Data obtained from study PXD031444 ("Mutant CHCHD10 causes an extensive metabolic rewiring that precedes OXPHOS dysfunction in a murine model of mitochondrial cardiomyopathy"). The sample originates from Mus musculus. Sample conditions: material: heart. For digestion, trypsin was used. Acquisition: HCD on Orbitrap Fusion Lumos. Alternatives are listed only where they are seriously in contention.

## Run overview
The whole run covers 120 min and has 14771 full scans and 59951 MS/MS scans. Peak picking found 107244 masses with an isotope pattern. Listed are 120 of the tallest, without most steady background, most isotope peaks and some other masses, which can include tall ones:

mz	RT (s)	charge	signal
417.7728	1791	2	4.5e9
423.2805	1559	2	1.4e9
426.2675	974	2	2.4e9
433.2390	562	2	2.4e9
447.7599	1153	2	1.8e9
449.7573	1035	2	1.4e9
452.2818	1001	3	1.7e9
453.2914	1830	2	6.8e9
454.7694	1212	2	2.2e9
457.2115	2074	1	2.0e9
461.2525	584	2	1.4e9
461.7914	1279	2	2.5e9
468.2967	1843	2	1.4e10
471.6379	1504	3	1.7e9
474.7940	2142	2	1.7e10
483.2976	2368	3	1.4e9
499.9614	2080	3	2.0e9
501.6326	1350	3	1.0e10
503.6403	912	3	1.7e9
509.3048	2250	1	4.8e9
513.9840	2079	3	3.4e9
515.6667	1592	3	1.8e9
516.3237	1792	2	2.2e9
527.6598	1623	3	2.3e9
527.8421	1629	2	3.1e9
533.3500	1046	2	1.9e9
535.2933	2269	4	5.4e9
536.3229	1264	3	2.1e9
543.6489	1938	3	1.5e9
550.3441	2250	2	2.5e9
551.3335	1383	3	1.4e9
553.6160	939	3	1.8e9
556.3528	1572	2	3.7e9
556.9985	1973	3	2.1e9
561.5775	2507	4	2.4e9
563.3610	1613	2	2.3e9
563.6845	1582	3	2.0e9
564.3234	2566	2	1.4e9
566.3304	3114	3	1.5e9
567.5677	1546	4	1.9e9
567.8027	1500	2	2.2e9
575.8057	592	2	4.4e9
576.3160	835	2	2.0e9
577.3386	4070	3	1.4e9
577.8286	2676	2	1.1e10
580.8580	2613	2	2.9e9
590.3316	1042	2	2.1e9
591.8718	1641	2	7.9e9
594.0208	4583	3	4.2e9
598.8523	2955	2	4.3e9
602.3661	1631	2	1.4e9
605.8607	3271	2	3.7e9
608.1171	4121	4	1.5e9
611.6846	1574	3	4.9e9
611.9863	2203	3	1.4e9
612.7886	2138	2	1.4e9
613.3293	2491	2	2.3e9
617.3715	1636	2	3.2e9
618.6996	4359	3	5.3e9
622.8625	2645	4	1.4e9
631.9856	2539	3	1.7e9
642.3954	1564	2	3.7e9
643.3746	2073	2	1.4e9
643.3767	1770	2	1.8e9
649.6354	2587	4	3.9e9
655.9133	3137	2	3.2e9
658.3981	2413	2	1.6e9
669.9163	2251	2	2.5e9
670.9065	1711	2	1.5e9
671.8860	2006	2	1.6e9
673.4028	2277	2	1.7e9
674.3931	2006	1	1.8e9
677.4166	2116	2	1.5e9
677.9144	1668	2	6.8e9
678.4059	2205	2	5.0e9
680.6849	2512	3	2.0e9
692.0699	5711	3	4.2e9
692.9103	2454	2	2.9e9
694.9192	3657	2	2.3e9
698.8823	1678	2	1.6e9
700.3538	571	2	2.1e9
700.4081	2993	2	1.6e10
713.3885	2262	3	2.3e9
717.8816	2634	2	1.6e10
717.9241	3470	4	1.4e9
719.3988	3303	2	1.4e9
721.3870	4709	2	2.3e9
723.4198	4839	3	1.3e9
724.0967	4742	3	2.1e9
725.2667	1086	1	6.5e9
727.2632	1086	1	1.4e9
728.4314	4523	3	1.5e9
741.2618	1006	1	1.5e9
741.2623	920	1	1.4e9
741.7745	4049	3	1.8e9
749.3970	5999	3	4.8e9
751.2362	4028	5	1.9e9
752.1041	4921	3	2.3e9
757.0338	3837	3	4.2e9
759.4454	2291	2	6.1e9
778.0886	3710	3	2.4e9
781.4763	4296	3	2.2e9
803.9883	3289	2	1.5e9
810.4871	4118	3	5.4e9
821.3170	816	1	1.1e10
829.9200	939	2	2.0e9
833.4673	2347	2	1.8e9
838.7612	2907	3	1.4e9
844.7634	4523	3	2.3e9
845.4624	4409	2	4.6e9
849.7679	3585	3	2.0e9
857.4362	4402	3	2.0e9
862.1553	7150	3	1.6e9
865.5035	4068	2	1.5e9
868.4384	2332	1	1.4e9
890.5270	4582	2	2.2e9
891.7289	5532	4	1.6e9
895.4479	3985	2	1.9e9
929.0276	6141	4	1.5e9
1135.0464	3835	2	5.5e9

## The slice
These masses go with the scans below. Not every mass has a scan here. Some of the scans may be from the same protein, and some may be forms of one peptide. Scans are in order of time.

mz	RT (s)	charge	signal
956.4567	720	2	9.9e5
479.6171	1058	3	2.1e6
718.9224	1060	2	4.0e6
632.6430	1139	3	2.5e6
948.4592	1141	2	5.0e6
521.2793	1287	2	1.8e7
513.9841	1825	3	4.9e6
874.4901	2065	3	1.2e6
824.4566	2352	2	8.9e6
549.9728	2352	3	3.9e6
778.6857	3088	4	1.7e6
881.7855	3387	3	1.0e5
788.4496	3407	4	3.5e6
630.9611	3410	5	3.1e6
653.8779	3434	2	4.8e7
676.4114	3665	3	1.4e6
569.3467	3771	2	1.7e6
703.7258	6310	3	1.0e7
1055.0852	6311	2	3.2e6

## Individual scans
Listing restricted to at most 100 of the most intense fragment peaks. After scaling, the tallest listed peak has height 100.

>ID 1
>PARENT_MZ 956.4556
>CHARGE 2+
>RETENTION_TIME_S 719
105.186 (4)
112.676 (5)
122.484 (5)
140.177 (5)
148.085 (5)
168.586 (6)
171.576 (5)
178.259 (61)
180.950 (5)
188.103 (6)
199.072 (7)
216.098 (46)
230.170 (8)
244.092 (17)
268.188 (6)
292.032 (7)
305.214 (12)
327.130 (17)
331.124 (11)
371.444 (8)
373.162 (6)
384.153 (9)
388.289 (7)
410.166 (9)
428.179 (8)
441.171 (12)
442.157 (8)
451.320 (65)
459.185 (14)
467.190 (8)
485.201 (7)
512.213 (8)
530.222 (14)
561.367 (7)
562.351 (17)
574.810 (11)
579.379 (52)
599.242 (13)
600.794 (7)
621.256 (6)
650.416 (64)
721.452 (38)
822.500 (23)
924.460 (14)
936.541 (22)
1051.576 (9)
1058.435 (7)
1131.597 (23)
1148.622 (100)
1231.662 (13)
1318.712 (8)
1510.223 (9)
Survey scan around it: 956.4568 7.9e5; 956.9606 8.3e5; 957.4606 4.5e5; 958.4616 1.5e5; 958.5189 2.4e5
Fragment assignments: 188.10 [a2], 199.07 [b2-NH3], 216.10 [b2], 244.09 [DQ internal], 305.21 [cleaved tag], 327.13 [PDN internal], 331.12 [b3], 428.18 [PDNT internal], 441.17 [b4-H2O], 442.16 [b4-NH3], 451.32 [y1], 459.19 [b4], 512.21 [b5-H2O], 530.22 [b5], 561.37 [y2-H2O], 562.35 [y2-NH3], 574.81 [y8++], 579.38 [y2], 599.24 [b6-H2O], 650.42 [y3], 721.45 [y4], 822.50 [y5], 924.46 [precursor-CH4SO++], 936.54 [y6], 1051.58 [y7], 1131.60 [y8-NH3], 1148.62 [y8], 1231.66 [y9-CH4SO]
Hits: {"NTDQASM[Oxidation]PDNTAAQK[TMTpro]": 0.99}

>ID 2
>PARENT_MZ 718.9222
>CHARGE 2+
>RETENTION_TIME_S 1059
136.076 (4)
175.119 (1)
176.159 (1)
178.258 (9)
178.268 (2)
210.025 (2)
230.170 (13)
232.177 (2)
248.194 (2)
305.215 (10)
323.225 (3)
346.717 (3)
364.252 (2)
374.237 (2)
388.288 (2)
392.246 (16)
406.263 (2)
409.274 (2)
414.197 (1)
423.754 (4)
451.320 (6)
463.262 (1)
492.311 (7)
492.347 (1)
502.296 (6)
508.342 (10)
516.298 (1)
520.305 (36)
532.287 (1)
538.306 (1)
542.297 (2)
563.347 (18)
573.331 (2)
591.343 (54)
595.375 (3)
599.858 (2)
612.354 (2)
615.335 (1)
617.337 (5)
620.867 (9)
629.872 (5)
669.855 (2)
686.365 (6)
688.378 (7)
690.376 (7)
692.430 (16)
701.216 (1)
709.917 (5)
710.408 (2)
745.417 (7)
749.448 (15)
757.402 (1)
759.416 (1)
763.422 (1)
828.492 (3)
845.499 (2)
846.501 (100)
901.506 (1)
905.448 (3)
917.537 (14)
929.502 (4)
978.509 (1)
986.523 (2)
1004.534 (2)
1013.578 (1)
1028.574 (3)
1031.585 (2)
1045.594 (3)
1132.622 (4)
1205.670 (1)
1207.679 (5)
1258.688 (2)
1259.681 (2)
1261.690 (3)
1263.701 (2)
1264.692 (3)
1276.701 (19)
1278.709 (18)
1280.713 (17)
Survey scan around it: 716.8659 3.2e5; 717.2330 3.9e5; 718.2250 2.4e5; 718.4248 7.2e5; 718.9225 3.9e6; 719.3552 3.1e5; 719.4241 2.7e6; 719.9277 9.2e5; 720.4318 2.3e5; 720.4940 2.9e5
Fragment assignments: 305.22 [cleaved tag], 346.72 [y4++], 364.25 [a1], 392.25 [b1], 423.75 [y6++], 451.32 [y1], 492.31 [a2], 502.30 [b2-H2O], 508.34 [y2], 520.31 [b2], 563.35 [a3], 573.33 [b3-H2O], 591.34 [b3], 595.38 [y3], 692.43 [y4], 709.92 [precursor-H2O++], 710.41 [precursor-NH3++], 745.42 [b5], 749.45 [y5], 828.49 [y6-H2O], 846.50 [y6], 901.51 [a7], 917.54 [y7], 929.50 [b7], 986.52 [b8], 1028.57 [y8-NH3], 1045.59 [y8]
Hits: {"[TMTpro]-SQAPGPSGK[TMTpro]": 0.99}

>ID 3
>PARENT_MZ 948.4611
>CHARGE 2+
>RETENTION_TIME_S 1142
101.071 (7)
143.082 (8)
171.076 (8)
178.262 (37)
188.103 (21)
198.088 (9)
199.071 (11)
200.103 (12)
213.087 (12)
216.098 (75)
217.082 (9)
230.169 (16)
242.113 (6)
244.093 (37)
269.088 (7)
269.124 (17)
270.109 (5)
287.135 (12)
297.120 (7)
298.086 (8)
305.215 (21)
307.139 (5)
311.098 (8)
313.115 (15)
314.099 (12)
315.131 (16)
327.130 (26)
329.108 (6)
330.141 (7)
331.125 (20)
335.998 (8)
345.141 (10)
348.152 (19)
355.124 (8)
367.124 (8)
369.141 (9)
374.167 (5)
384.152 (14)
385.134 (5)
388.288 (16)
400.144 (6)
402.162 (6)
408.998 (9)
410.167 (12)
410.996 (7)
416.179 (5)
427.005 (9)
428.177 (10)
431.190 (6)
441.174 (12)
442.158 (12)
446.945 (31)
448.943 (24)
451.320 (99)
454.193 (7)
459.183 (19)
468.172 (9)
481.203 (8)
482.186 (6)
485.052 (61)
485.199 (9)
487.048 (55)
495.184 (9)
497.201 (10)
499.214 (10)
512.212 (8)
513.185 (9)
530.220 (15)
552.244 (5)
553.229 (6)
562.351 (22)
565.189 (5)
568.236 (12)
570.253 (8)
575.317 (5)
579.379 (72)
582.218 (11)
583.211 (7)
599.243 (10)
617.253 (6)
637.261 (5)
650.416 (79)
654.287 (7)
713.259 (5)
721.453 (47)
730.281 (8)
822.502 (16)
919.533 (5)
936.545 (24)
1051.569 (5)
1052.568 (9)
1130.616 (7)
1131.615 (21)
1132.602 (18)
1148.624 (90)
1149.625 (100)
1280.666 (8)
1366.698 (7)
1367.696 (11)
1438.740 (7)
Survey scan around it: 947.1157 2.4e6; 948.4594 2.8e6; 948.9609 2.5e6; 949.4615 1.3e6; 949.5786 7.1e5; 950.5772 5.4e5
Relative to scan 1, this peptide measures about 15.99 Da lighter. Shared peaks include scan 1's y1, y2, y3, y4, y5, y6, y7 and y8.
Fragment assignments: 101.07 [imm Q], 143.08 [AA internal], 188.10 [a2], 198.09 [b2-H2O], 199.07 [b2-NH3], 200.10 [QA internal], 213.09 [PD internal], 216.10 [b2], 217.08 [TD internal], 244.09 [DQ internal], 269.12 [QAS-H2O internal], 287.14 [QAS internal], 305.22 [cleaved tag], 313.12 [b3-H2O], 314.10 [b3-NH3], 315.13 [DQA internal], 327.13 [PDN internal], 331.13 [b3], 345.14 [TDQ internal], 402.16 [DQAS internal], 416.18 [TDQA internal], 428.18 [PDNT internal], 431.19 [a4], 441.17 [b4-H2O], 442.16 [b4-NH3], 451.32 [y1], 459.18 [b4], 499.21 [PDNTA internal], 512.21 [b5-H2O], 530.22 [b5], 562.35 [y2-NH3], 570.25 [PDNTAA internal], 579.38 [y2], 599.24 [b6-H2O], 617.25 [b6], 650.42 [y3], 721.45 [y4], 730.28 [b7-H2O], 822.50 [y5], 936.55 [y6], 1051.57 [y7], 1130.62 [y8-H2O], 1148.62 [y8], 1149.63 [y8 M+1], 1366.70 [y10], 1367.70 [y10 M+1]
Hits: {"NTDQASMPDNTAAQK[TMTpro]": 0.99}

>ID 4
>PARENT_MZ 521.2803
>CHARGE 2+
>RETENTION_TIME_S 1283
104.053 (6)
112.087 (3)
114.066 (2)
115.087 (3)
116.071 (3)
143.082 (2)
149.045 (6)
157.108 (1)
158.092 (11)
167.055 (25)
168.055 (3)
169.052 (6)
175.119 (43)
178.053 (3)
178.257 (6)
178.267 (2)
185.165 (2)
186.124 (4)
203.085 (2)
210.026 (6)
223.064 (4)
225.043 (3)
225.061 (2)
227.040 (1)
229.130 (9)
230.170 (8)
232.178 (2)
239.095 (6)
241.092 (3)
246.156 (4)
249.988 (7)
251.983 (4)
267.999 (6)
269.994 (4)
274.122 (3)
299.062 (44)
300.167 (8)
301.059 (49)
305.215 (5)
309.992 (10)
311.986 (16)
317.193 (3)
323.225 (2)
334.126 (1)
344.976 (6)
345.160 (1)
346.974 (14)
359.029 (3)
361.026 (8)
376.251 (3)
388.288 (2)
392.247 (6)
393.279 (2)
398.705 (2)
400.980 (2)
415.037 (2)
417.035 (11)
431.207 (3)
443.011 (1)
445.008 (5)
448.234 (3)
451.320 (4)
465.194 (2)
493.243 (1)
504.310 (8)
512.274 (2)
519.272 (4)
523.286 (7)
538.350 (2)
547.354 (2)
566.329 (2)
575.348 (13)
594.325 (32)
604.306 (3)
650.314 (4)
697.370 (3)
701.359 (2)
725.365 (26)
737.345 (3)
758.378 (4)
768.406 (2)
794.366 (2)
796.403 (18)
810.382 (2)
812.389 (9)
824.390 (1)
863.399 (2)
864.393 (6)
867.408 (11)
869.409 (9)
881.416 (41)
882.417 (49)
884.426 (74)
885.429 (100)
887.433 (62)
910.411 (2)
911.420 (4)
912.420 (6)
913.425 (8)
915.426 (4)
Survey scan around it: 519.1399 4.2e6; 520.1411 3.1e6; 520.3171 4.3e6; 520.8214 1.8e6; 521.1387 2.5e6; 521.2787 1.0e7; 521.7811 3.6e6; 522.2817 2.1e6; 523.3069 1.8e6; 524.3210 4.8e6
Fragment assignments: 104.05 [imm M], 112.09 [imm R-NH3], 157.11 [y1-H2O], 158.09 [y1-NH3], 175.12 [y1], 229.13 [y2-NH3], 246.16 [y2], 274.12 [AMA internal], 300.17 [y3-NH3], 305.22 [cleaved tag], 317.19 [y3], 334.13 [MAM internal], 345.16 [AMAA internal], 392.25 [b1], 431.21 [y4-NH3], 448.23 [y4], 512.27 [precursor-H2O++], 519.27 [y5], 523.29 [b2], 566.33 [a3], 594.33 [b3], 650.31 [y6], 697.37 [a4], 725.37 [b4], 768.41 [a5], 796.40 [b5]
Hits: {"[TMTpro]-SMAMAAR": 0.99}

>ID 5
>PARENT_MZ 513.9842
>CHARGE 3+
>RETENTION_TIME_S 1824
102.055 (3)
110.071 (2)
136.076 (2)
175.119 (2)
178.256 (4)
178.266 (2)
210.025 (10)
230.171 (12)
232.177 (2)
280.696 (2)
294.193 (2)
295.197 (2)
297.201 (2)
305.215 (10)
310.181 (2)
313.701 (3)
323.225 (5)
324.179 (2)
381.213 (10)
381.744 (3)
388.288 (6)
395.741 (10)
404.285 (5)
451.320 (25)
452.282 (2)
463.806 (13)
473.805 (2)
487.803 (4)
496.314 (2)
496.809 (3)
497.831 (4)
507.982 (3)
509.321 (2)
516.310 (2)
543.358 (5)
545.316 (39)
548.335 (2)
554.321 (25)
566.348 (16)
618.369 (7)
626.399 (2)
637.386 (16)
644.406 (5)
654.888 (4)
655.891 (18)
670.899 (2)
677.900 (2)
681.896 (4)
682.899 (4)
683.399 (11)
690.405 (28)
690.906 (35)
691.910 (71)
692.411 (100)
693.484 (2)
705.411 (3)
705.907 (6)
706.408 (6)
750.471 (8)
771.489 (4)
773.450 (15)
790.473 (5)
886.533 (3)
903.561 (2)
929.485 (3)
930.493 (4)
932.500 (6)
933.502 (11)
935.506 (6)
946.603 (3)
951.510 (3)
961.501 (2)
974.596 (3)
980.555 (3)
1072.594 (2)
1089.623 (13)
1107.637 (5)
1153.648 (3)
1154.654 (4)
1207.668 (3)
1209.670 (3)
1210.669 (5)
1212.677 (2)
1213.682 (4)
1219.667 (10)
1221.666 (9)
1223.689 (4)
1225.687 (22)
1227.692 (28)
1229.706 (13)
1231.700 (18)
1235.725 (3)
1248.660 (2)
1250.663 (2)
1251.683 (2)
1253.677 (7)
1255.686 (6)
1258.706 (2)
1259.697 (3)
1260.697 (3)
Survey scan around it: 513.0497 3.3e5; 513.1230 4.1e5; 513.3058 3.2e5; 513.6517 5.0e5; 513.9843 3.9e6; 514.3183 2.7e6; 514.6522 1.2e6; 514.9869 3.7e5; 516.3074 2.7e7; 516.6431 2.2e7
Fragment assignments: 102.06 [imm E], 280.70 [b2++], 305.22 [cleaved tag], 395.74 [b4++], 404.29 [b1], 451.32 [y1], 452.28 [b5++], 487.80 [b6++], 507.98 [precursor-H2O+++], 543.36 [b2-NH3], 545.32 [b7++], 548.34 [y2-H2O], 566.35 [y2], 637.39 [y3], 644.41 [b3-NH3], 750.47 [y4], 773.45 [b4-NH3], 790.47 [b4], 886.53 [b5-NH3], 903.56 [b5], 946.60 [a6], 974.60 [b6], 980.56 [y6], 1072.59 [b7-NH3], 1089.62 [b7]
Hits: {"[TMTpro]-VRTELADK[TMTpro]": 0.99}

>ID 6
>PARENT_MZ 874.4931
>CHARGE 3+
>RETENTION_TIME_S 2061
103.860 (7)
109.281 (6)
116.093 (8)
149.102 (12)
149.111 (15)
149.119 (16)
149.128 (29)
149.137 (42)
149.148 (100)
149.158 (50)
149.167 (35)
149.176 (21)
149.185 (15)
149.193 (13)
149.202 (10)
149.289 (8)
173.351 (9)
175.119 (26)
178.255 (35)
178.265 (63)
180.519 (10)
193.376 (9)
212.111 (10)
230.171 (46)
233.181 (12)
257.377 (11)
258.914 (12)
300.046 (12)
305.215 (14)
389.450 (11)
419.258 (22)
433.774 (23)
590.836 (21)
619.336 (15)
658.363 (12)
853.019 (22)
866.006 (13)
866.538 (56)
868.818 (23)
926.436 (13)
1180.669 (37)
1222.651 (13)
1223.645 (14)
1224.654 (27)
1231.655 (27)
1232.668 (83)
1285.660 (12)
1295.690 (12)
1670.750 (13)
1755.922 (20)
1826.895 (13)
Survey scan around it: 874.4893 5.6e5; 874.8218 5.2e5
Fragment assignments: 175.12 [y1], 305.22 [cleaved tag], 419.26 [b1], 433.77 [y5++], 590.84 [y8++], 619.34 [b3], 866.54 [y5], 868.82 [precursor-NH3+++], 1180.67 [y8], 1295.69 [y9], 1755.92 [b10]
Hits: {"[TMTpro]-NAEQFK[TMTpro]DQADK[TMTpro]ASTR": 0.90}

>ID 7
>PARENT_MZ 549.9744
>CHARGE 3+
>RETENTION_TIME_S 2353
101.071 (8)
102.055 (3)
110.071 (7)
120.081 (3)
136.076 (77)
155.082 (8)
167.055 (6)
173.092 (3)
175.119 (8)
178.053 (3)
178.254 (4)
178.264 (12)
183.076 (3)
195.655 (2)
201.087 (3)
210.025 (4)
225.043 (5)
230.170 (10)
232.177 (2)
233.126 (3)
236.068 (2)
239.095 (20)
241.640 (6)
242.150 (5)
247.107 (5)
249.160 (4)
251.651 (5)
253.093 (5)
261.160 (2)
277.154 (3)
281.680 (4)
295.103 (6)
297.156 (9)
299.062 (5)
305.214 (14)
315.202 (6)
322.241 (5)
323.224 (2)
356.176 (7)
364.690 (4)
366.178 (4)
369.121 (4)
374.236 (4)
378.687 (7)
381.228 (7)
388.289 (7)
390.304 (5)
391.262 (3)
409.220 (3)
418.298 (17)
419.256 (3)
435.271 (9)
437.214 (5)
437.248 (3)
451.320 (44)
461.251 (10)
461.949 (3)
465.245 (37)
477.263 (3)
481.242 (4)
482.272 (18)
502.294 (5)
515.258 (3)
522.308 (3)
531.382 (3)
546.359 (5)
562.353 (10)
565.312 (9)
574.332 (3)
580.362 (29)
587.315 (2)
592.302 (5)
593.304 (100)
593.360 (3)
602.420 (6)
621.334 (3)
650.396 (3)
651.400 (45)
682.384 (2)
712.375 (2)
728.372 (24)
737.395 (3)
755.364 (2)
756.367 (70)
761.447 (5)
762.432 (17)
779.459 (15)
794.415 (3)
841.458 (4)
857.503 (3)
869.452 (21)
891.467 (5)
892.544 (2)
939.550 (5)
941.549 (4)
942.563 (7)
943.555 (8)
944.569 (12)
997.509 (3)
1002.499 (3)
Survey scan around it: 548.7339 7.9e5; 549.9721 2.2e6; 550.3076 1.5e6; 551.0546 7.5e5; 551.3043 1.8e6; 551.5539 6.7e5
Fragment assignments: 101.07 [imm Q], 102.06 [imm E], 136.08 [imm Y], 173.09 [AE-CO internal], 183.08 [AE-H2O internal], 201.09 [AE internal], 242.15 [LQ internal], 249.16 [YL-CO internal], 277.15 [YL internal], 281.68 [y2-H2O++], 305.21 [cleaved tag], 381.23 [y4-H2O++], 437.25 [a1], 451.32 [y1], 465.25 [b1], 562.35 [y2-H2O], 565.31 [a2], 580.36 [y2], 593.30 [b2], 651.40 [y3], 728.37 [a3], 756.37 [b3], 761.45 [y4-H2O], 762.43 [y4-NH3], 779.46 [y4], 841.46 [a4], 869.45 [b4], 892.54 [y5], 997.51 [b5]
Hits: {"[TMTpro]-C[Carbamidomethyl]QYLQAEK[TMTpro]": 0.99}

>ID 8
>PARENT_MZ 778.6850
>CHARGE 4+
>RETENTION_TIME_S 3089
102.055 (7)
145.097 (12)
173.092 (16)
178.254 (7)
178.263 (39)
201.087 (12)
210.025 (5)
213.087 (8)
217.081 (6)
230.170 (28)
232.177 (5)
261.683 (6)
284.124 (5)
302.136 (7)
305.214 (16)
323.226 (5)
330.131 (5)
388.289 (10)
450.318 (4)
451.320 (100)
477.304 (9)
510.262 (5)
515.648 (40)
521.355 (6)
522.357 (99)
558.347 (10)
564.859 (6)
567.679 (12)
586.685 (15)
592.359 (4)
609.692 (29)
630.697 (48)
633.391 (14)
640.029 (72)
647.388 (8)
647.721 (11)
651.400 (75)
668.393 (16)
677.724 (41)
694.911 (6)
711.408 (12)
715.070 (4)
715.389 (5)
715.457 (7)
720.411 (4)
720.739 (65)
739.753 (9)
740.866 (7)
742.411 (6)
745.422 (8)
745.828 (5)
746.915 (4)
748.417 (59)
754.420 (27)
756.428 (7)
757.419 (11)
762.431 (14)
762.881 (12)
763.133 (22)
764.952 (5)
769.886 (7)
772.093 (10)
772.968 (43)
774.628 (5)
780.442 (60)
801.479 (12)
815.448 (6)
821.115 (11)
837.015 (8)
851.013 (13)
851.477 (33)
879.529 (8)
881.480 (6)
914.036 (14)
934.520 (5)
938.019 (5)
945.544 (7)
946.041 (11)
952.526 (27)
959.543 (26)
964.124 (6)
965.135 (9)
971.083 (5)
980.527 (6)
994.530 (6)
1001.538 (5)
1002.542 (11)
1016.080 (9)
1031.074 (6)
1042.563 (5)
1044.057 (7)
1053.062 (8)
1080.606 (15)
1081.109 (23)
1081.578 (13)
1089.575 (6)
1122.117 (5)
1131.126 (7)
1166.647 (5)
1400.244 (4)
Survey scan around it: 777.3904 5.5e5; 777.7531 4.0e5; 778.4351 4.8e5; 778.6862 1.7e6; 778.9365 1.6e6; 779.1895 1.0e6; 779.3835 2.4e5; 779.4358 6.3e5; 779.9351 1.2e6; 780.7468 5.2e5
Fragment assignments: 102.06 [imm E], 145.10 [TA-CO internal], 173.09 [TA internal], 201.09 [AE internal], 261.68 [y2++], 284.12 [ETA-H2O internal], 302.14 [ETA internal], 305.21 [cleaved tag], 330.13 [AEE internal], 451.32 [y1], 477.30 [b4+++], 515.65 [b5+++], 522.36 [y2], 567.68 [b7+++], 586.69 [b8+++], 633.39 [y3-H2O], 640.03 [b9+++], 651.40 [y3], 677.72 [b10+++], 715.46 [b4++], 720.74 [b11+++], 754.42 [b12+++], 762.43 [y4-H2O], 772.97 [b5++], 780.44 [y4], 801.48 [b6++], 821.12 [b14+++], 851.01 [b7++], 851.48 [y5], 879.53 [b8++], 934.52 [y6-H2O], 952.53 [y6], 959.54 [b9++], 1016.08 [b10++], 1080.61 [b11++], 1081.11 [b11++ M+1], 1081.58 [y7], 1122.12 [b12-H2O++], 1131.13 [b12++], 1166.65 [b13++]
Hits: {"[TMTpro]-K[TMTpro]K[TMTpro]MEDGVGC[Carbamidomethyl]LETAEEAK[TMTpro]": 0.99}

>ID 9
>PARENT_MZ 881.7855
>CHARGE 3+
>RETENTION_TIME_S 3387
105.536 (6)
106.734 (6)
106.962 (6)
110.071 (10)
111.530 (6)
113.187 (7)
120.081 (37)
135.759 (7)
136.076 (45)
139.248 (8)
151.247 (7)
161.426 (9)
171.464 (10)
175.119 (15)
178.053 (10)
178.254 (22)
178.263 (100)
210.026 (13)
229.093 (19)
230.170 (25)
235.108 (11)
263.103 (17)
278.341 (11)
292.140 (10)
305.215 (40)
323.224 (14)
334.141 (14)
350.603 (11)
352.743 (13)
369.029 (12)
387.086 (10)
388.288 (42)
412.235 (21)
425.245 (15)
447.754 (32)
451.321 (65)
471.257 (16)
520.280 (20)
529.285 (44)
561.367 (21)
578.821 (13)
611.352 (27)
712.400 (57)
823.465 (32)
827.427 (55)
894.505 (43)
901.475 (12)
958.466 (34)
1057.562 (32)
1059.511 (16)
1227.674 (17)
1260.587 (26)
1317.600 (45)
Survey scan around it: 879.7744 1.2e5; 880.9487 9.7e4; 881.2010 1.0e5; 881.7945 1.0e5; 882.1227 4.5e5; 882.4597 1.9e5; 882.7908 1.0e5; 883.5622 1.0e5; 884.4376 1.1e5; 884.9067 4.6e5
Fragment assignments: 120.08 [imm F], 136.08 [imm Y], 235.11 [AY internal], 263.10 [FD internal], 305.22 [cleaved tag], 334.14 [AFD internal], 412.24 [b5++], 447.75 [b6++], 451.32 [y1], 520.28 [b7-H2O++], 529.29 [b7++], 561.37 [b3], 578.82 [b8++], 611.35 [y2], 712.40 [y3], 823.47 [b5], 827.43 [y4], 894.51 [b6], 958.47 [y5], 1057.56 [b7], 1059.51 [y6], 1227.67 [b9], 1260.59 [y9], 1317.60 [y10]
Hits: {"K[TMTpro]GAFDAYVAVGGGSTMDTC[Carbamidomethyl]K[TMTpro]": 0.65, "[TMTpro]-KGAFDAYVAVGGGSTMDTC[Carbamidomethyl]K[TMTpro]": 0.30}
Localization is not certain.

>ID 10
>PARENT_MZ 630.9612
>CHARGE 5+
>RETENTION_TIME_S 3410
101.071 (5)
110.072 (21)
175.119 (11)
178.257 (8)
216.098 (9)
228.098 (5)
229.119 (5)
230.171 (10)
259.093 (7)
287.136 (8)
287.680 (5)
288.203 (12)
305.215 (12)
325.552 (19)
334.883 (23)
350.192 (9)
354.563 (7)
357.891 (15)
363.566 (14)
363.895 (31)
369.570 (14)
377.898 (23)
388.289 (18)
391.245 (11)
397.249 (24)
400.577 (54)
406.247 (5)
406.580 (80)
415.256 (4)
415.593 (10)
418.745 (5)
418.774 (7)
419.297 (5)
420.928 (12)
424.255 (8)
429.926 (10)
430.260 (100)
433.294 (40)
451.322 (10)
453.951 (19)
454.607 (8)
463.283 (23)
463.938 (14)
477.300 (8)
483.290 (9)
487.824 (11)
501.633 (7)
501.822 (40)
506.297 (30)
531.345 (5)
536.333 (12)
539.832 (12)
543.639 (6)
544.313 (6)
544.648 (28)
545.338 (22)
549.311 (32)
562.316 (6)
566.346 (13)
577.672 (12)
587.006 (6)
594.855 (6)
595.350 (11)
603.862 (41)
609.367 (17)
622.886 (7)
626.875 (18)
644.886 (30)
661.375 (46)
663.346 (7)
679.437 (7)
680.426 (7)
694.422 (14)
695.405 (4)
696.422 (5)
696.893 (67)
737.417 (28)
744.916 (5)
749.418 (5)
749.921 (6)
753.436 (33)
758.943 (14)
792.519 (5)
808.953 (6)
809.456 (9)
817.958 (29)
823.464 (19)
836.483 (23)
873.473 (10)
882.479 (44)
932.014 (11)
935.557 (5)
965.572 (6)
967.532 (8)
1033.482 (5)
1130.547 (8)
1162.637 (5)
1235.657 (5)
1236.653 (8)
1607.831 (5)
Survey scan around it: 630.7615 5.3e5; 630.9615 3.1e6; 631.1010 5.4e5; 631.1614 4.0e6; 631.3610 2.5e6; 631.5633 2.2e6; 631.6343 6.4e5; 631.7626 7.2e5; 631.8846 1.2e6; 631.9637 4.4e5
Fragment assignments: 101.07 [imm Q], 110.07 [imm H], 175.12 [y1], 216.10 [SQ internal], 229.12 [VE internal], 259.09 [EE internal], 287.14 [SQA internal], 305.22 [cleaved tag], 334.88 [b3+++], 363.90 [b4+++], 406.58 [b5+++], 430.26 [b6+++], 433.29 [b2++], 463.28 [b7+++], 483.29 [y5++], 501.82 [b3++], 506.30 [b8+++], 536.33 [b4-H2O++], 539.83 [y6++], 545.34 [b4++], 549.31 [b9+++], 587.01 [b10+++], 594.86 [y7-H2O++], 595.35 [y7-NH3++], 603.86 [y7++], 609.37 [b5++], 644.89 [b6++], 661.38 [y8++], 694.42 [b7++], 696.89 [y9++], 744.92 [y10-NH3++], 753.44 [y10++], 758.94 [b8++], 808.95 [y11-H2O++], 809.46 [y11-H2O++ M+1], 817.96 [y11++], 823.46 [b9++], 873.47 [y12-H2O++], 882.48 [y12++], 932.01 [y13++], 965.57 [y5], 967.53 [y14++]
Hits: {"[TMTpro]-QK[TMTpro]HSQAVEELADQLEQTK[TMTpro]R": 0.99}

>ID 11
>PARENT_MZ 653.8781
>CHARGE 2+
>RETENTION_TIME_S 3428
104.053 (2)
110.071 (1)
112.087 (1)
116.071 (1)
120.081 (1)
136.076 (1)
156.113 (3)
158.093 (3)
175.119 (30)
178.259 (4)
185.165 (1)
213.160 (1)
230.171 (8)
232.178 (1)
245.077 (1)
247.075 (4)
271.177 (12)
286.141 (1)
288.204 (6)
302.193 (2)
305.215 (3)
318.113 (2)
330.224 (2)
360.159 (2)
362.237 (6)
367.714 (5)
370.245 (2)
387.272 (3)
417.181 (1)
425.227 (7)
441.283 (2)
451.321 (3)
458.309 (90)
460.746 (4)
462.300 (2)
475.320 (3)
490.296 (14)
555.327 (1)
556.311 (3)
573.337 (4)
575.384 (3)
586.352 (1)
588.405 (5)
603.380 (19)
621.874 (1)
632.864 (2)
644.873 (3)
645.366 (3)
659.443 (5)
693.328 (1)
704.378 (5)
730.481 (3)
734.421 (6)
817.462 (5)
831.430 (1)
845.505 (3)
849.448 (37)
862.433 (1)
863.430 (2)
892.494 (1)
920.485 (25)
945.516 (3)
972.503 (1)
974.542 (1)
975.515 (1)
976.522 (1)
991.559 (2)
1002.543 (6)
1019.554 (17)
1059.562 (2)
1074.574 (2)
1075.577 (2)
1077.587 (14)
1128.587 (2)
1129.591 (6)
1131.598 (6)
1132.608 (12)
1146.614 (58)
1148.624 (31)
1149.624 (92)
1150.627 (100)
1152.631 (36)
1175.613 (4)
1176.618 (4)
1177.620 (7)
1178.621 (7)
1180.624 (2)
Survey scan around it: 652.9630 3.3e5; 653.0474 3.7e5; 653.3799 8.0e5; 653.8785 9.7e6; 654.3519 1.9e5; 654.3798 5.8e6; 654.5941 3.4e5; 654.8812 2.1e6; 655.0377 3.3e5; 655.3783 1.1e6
Fragment assignments: 104.05 [imm M], 112.09 [imm R-NH3], 158.09 [y1-NH3], 175.12 [y1], 271.18 [y2-NH3], 286.14 [DAV internal], 288.20 [y2], 305.22 [cleaved tag], 318.11 [MDA internal], 360.16 [IMD internal], 362.24 [b1], 370.25 [y3-NH3], 387.27 [y3], 417.18 [MDAV internal], 441.28 [y4-NH3], 458.31 [y4], 462.30 [a2], 490.30 [b2], 555.33 [y5-H2O], 556.31 [y5-NH3], 573.34 [y5], 575.38 [a3], 586.35 [b3-NH3], 603.38 [b3], 644.87 [precursor-H2O++], 645.37 [precursor-NH3++], 704.38 [y6], 734.42 [b4], 817.46 [y7], 831.43 [b5-H2O], 849.45 [b5], 892.49 [a6], 920.49 [b6], 945.52 [y8], 991.56 [a7], 1019.55 [b7]
Hits: {"[TMTpro]-GQIMDAVIR": 0.99}

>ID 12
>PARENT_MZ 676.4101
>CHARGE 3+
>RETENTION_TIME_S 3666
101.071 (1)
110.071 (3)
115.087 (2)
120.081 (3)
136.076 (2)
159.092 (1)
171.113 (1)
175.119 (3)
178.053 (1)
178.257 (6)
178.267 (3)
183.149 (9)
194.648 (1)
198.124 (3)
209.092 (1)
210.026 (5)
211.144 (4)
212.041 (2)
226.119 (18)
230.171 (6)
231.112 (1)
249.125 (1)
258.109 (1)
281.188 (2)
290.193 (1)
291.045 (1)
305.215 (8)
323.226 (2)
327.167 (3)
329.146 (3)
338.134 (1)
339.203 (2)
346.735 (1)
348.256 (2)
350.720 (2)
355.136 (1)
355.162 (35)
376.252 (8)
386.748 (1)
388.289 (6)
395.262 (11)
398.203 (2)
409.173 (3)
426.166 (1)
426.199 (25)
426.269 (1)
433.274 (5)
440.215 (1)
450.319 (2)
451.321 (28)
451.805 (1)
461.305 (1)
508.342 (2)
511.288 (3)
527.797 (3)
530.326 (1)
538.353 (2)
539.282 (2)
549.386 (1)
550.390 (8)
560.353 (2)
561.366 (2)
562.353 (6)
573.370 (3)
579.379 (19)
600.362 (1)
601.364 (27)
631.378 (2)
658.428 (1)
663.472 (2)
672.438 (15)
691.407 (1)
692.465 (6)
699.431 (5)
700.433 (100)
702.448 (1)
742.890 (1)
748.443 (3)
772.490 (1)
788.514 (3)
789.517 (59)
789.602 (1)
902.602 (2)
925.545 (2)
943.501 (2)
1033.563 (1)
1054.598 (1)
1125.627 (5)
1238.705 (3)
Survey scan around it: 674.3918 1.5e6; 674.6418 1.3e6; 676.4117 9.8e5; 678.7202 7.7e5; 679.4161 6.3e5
Fragment assignments: 101.07 [imm Q], 171.11 [AV internal], 183.15 [IP-CO internal], 198.12 [PQ-CO internal], 211.14 [IP internal], 226.12 [PQ internal], 258.11 [QE internal], 290.19 [y2++], 305.22 [cleaved tag], 329.15 [QEA internal], 339.20 [PLQ internal], 346.74 [y3++], 348.26 [a1], 355.16 [PQE internal], 376.25 [b1], 386.75 [y4-NH3++], 395.26 [y4++], 426.20 [PQEA internal], 433.27 [b2], 451.32 [y1], 451.81 [y5++], 530.33 [b3], 539.28 [PQEAI internal], 561.37 [y2-H2O], 562.35 [y2-NH3], 573.37 [a4], 579.38 [y2], 601.36 [b4], 672.44 [a5], 692.47 [y3], 700.43 [b5], 772.49 [y4-NH3], 789.52 [y4], 902.60 [y5], 925.55 [b7], 1125.63 [b9], 1238.71 [b10]
Hits: {"[TMTpro]-AGPAVPQEAIPLQK[TMTpro]": 0.99}

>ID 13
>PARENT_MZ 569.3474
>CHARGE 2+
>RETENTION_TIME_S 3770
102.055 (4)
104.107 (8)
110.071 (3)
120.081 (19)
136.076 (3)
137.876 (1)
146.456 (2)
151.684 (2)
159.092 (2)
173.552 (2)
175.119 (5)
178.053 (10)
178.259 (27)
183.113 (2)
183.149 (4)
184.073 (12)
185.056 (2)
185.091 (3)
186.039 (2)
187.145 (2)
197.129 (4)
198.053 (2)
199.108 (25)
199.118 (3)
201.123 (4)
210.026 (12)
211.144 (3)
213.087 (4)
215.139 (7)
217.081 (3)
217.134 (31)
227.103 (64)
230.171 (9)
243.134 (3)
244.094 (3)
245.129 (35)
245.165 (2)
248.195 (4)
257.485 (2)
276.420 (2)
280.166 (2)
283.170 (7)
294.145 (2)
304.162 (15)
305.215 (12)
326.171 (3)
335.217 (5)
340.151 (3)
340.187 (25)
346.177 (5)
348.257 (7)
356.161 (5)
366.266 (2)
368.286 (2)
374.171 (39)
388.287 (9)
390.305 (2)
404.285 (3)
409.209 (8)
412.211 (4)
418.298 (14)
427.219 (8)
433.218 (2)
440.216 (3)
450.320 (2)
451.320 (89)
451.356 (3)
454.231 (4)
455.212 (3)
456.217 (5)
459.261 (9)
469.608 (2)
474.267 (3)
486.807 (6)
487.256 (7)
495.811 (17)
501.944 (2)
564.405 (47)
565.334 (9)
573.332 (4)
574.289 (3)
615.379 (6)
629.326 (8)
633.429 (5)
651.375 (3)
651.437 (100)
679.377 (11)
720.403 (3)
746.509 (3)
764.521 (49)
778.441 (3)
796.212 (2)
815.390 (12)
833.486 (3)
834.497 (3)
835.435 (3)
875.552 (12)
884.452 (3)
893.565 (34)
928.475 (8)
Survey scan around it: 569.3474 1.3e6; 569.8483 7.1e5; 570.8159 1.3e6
Fragment assignments: 102.06 [imm E], 120.08 [imm F], 183.11 [LS-H2O internal], 199.11 [PE-CO internal], 201.12 [LS internal], 215.14 [EL-CO internal], 217.13 [a2], 227.10 [PE internal], 243.13 [EL internal], 245.13 [b2], 305.22 [cleaved tag], 340.19 [PEL internal], 346.18 [a3], 356.16 [b3-H2O], 374.17 [b3], 427.22 [PELS internal], 451.32 [y1], 459.26 [a4], 486.81 [y6-H2O++], 487.26 [b4], 495.81 [y6++], 564.41 [y2], 574.29 [b5], 633.43 [y3-H2O], 651.44 [y3], 746.51 [y4-H2O], 764.52 [y4], 875.55 [y5-H2O], 893.57 [y5]
Hits: {"FPELSLK[TMTpro]": 0.99}

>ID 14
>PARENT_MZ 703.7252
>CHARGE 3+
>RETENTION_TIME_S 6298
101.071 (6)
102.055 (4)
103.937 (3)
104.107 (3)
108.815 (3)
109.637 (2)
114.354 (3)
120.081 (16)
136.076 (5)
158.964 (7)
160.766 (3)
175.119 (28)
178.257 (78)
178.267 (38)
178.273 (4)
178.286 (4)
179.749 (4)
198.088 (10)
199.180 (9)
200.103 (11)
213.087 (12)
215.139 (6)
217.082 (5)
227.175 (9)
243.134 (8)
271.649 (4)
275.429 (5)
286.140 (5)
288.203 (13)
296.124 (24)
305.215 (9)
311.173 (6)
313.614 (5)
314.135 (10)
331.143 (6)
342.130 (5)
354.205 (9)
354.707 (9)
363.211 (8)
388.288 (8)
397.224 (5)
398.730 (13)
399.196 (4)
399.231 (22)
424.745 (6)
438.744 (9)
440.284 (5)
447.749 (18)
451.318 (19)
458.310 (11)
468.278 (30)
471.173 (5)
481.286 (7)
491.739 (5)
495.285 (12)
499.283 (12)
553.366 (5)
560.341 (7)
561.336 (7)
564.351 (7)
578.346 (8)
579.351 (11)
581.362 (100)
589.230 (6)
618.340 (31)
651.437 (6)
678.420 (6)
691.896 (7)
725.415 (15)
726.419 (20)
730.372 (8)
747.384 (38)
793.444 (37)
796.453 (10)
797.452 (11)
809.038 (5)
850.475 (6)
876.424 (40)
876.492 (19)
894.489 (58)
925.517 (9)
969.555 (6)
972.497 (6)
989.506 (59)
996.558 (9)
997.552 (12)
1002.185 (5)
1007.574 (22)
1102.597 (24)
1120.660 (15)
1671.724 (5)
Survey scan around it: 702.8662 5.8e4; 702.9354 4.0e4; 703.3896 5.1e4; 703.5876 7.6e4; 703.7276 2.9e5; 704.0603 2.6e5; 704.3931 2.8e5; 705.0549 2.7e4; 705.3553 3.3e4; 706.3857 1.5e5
Fragment assignments: 102.06 [imm E], 136.08 [imm Y], 175.12 [y1], 199.18 [LL-CO internal], 213.09 [PD internal], 215.14 [TL internal], 217.08 [DT internal], 227.18 [LL internal], 243.13 [LE internal], 288.20 [y2], 296.12 [PDT-H2O internal], 305.22 [cleaved tag], 314.14 [PDT internal], 331.14 [C[Carbamidomethyl]GL internal], 440.28 [a1], 458.31 [y4], 468.28 [b1], 553.37 [a2], 581.36 [b2], 618.34 [y5], 678.42 [b3], 747.38 [y6], 793.44 [b4], 876.42 [y7], 894.49 [b5], 989.51 [y8], 1007.57 [b6], 1102.60 [y9], 1120.66 [b7]
Hits: {"[TMTpro]-YLPDTLLLEEC[Carbamidomethyl]GLLR": 0.99}

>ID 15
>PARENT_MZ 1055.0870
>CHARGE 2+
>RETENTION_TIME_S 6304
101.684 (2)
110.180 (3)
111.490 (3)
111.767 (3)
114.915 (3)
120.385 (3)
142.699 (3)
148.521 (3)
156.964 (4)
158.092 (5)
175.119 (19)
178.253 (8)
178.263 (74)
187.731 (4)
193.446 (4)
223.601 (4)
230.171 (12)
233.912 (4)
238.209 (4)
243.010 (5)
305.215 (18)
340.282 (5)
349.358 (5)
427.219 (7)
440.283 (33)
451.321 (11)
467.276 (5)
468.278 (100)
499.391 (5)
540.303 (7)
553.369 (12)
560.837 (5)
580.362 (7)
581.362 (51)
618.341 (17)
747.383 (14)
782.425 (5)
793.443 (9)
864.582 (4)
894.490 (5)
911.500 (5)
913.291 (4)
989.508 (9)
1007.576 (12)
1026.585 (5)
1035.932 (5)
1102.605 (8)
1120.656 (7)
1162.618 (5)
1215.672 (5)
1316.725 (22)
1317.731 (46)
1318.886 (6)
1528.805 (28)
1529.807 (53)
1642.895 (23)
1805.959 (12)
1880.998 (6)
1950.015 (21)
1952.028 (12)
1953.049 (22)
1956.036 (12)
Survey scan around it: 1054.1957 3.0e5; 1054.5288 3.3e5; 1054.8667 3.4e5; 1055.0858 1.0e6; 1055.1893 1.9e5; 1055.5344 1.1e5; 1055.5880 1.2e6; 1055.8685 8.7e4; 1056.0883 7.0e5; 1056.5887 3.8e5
Same neutral mass as scan 14, at another charge and at about the same time. The peaks in common include scan 14's b4, b5, b6, b7, y1, y5, y6 and y8.
Fragment assignments: 158.09 [y1-NH3], 175.12 [y1], 305.22 [cleaved tag], 427.22 [LPDT internal], 440.28 [a1], 468.28 [b1], 540.30 [PDTLL internal], 553.37 [a2], 581.36 [b2], 618.34 [y5], 747.38 [y6], 793.44 [b4], 894.49 [b5], 989.51 [y8], 1007.58 [b6], 1120.66 [b7], 1215.67 [y10], 1316.73 [y11], 1528.81 [y13]
Hits: {"[TMTpro]-YLPDTLLLEEC[Carbamidomethyl]GLLR": 0.99}

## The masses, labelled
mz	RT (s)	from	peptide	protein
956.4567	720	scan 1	NTDQASM[Oxidation]PDNTAAQK[TMTpro]	Myh9 (or a close relative)
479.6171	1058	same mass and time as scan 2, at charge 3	[TMTpro]-SQAPGPSGK[TMTpro]	Adhfe1
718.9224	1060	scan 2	[TMTpro]-SQAPGPSGK[TMTpro]	Adhfe1
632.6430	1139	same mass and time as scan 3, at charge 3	NTDQASMPDNTAAQK[TMTpro]	Myh9 (or a close relative)
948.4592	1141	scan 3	NTDQASMPDNTAAQK[TMTpro]	Myh9 (or a close relative)
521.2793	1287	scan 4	[TMTpro]-SMAMAAR	Myh9
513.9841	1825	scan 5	[TMTpro]-VRTELADK[TMTpro]	Myh9 (or a close relative)
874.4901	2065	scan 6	[TMTpro]-NAEQFK[TMTpro]DQADK[TMTpro]ASTR	Myh9
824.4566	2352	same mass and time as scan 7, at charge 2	[TMTpro]-C[Carbamidomethyl]QYLQAEK[TMTpro]	Myh9
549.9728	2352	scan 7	[TMTpro]-C[Carbamidomethyl]QYLQAEK[TMTpro]	Myh9
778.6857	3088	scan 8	[TMTpro]-K[TMTpro]K[TMTpro]MEDGVGC[Carbamidomethyl]LETAEEAK[TMTpro]	Myh9
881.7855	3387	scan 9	K[TMTpro]GAFDAYVAVGGGSTMDTC[Carbamidomethyl]K[TMTpro] (site uncertain)	Adhfe1
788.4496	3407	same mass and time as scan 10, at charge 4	[TMTpro]-QK[TMTpro]HSQAVEELADQLEQTK[TMTpro]R	Myh9
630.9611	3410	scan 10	[TMTpro]-QK[TMTpro]HSQAVEELADQLEQTK[TMTpro]R	Myh9
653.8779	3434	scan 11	[TMTpro]-GQIMDAVIR	Comt
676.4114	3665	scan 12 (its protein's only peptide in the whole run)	[TMTpro]-AGPAVPQEAIPLQK[TMTpro]	Ecm1 (rests on one peptide)
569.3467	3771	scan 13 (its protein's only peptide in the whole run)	FPELSLK[TMTpro]	Nit1 (rests on one peptide)
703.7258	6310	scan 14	[TMTpro]-YLPDTLLLEEC[Carbamidomethyl]GLLR	Comt
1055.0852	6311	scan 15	[TMTpro]-YLPDTLLLEEC[Carbamidomethyl]GLLR	Comt

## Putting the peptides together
- Scans 1, 3, 4, 5, 6, 7, 8 and 10: 7 peptides of Myosin-9 (Myh9, Q8VDD5). These scans cover residues 359-373, 931-938, 1192-1210, 1267-1274, 1371-1387, 1606-1612 and 1857-1871 of its 1960 residues. 2 of the peptides could also come from a close relative.
- Scans 2 and 9: 2 peptides of Hydroxyacid-oxoacid transhydrogenase, mitochondrial (Adhfe1, Q8R0N6). These scans cover residues 31-39 and 126-145 of its 465 residues.
- Scans 11, 14 and 15: 2 peptides of Catechol O-methyltransferase (Comt, O88587). These scans cover residues 90-98 and 190-204 of its 265 residues.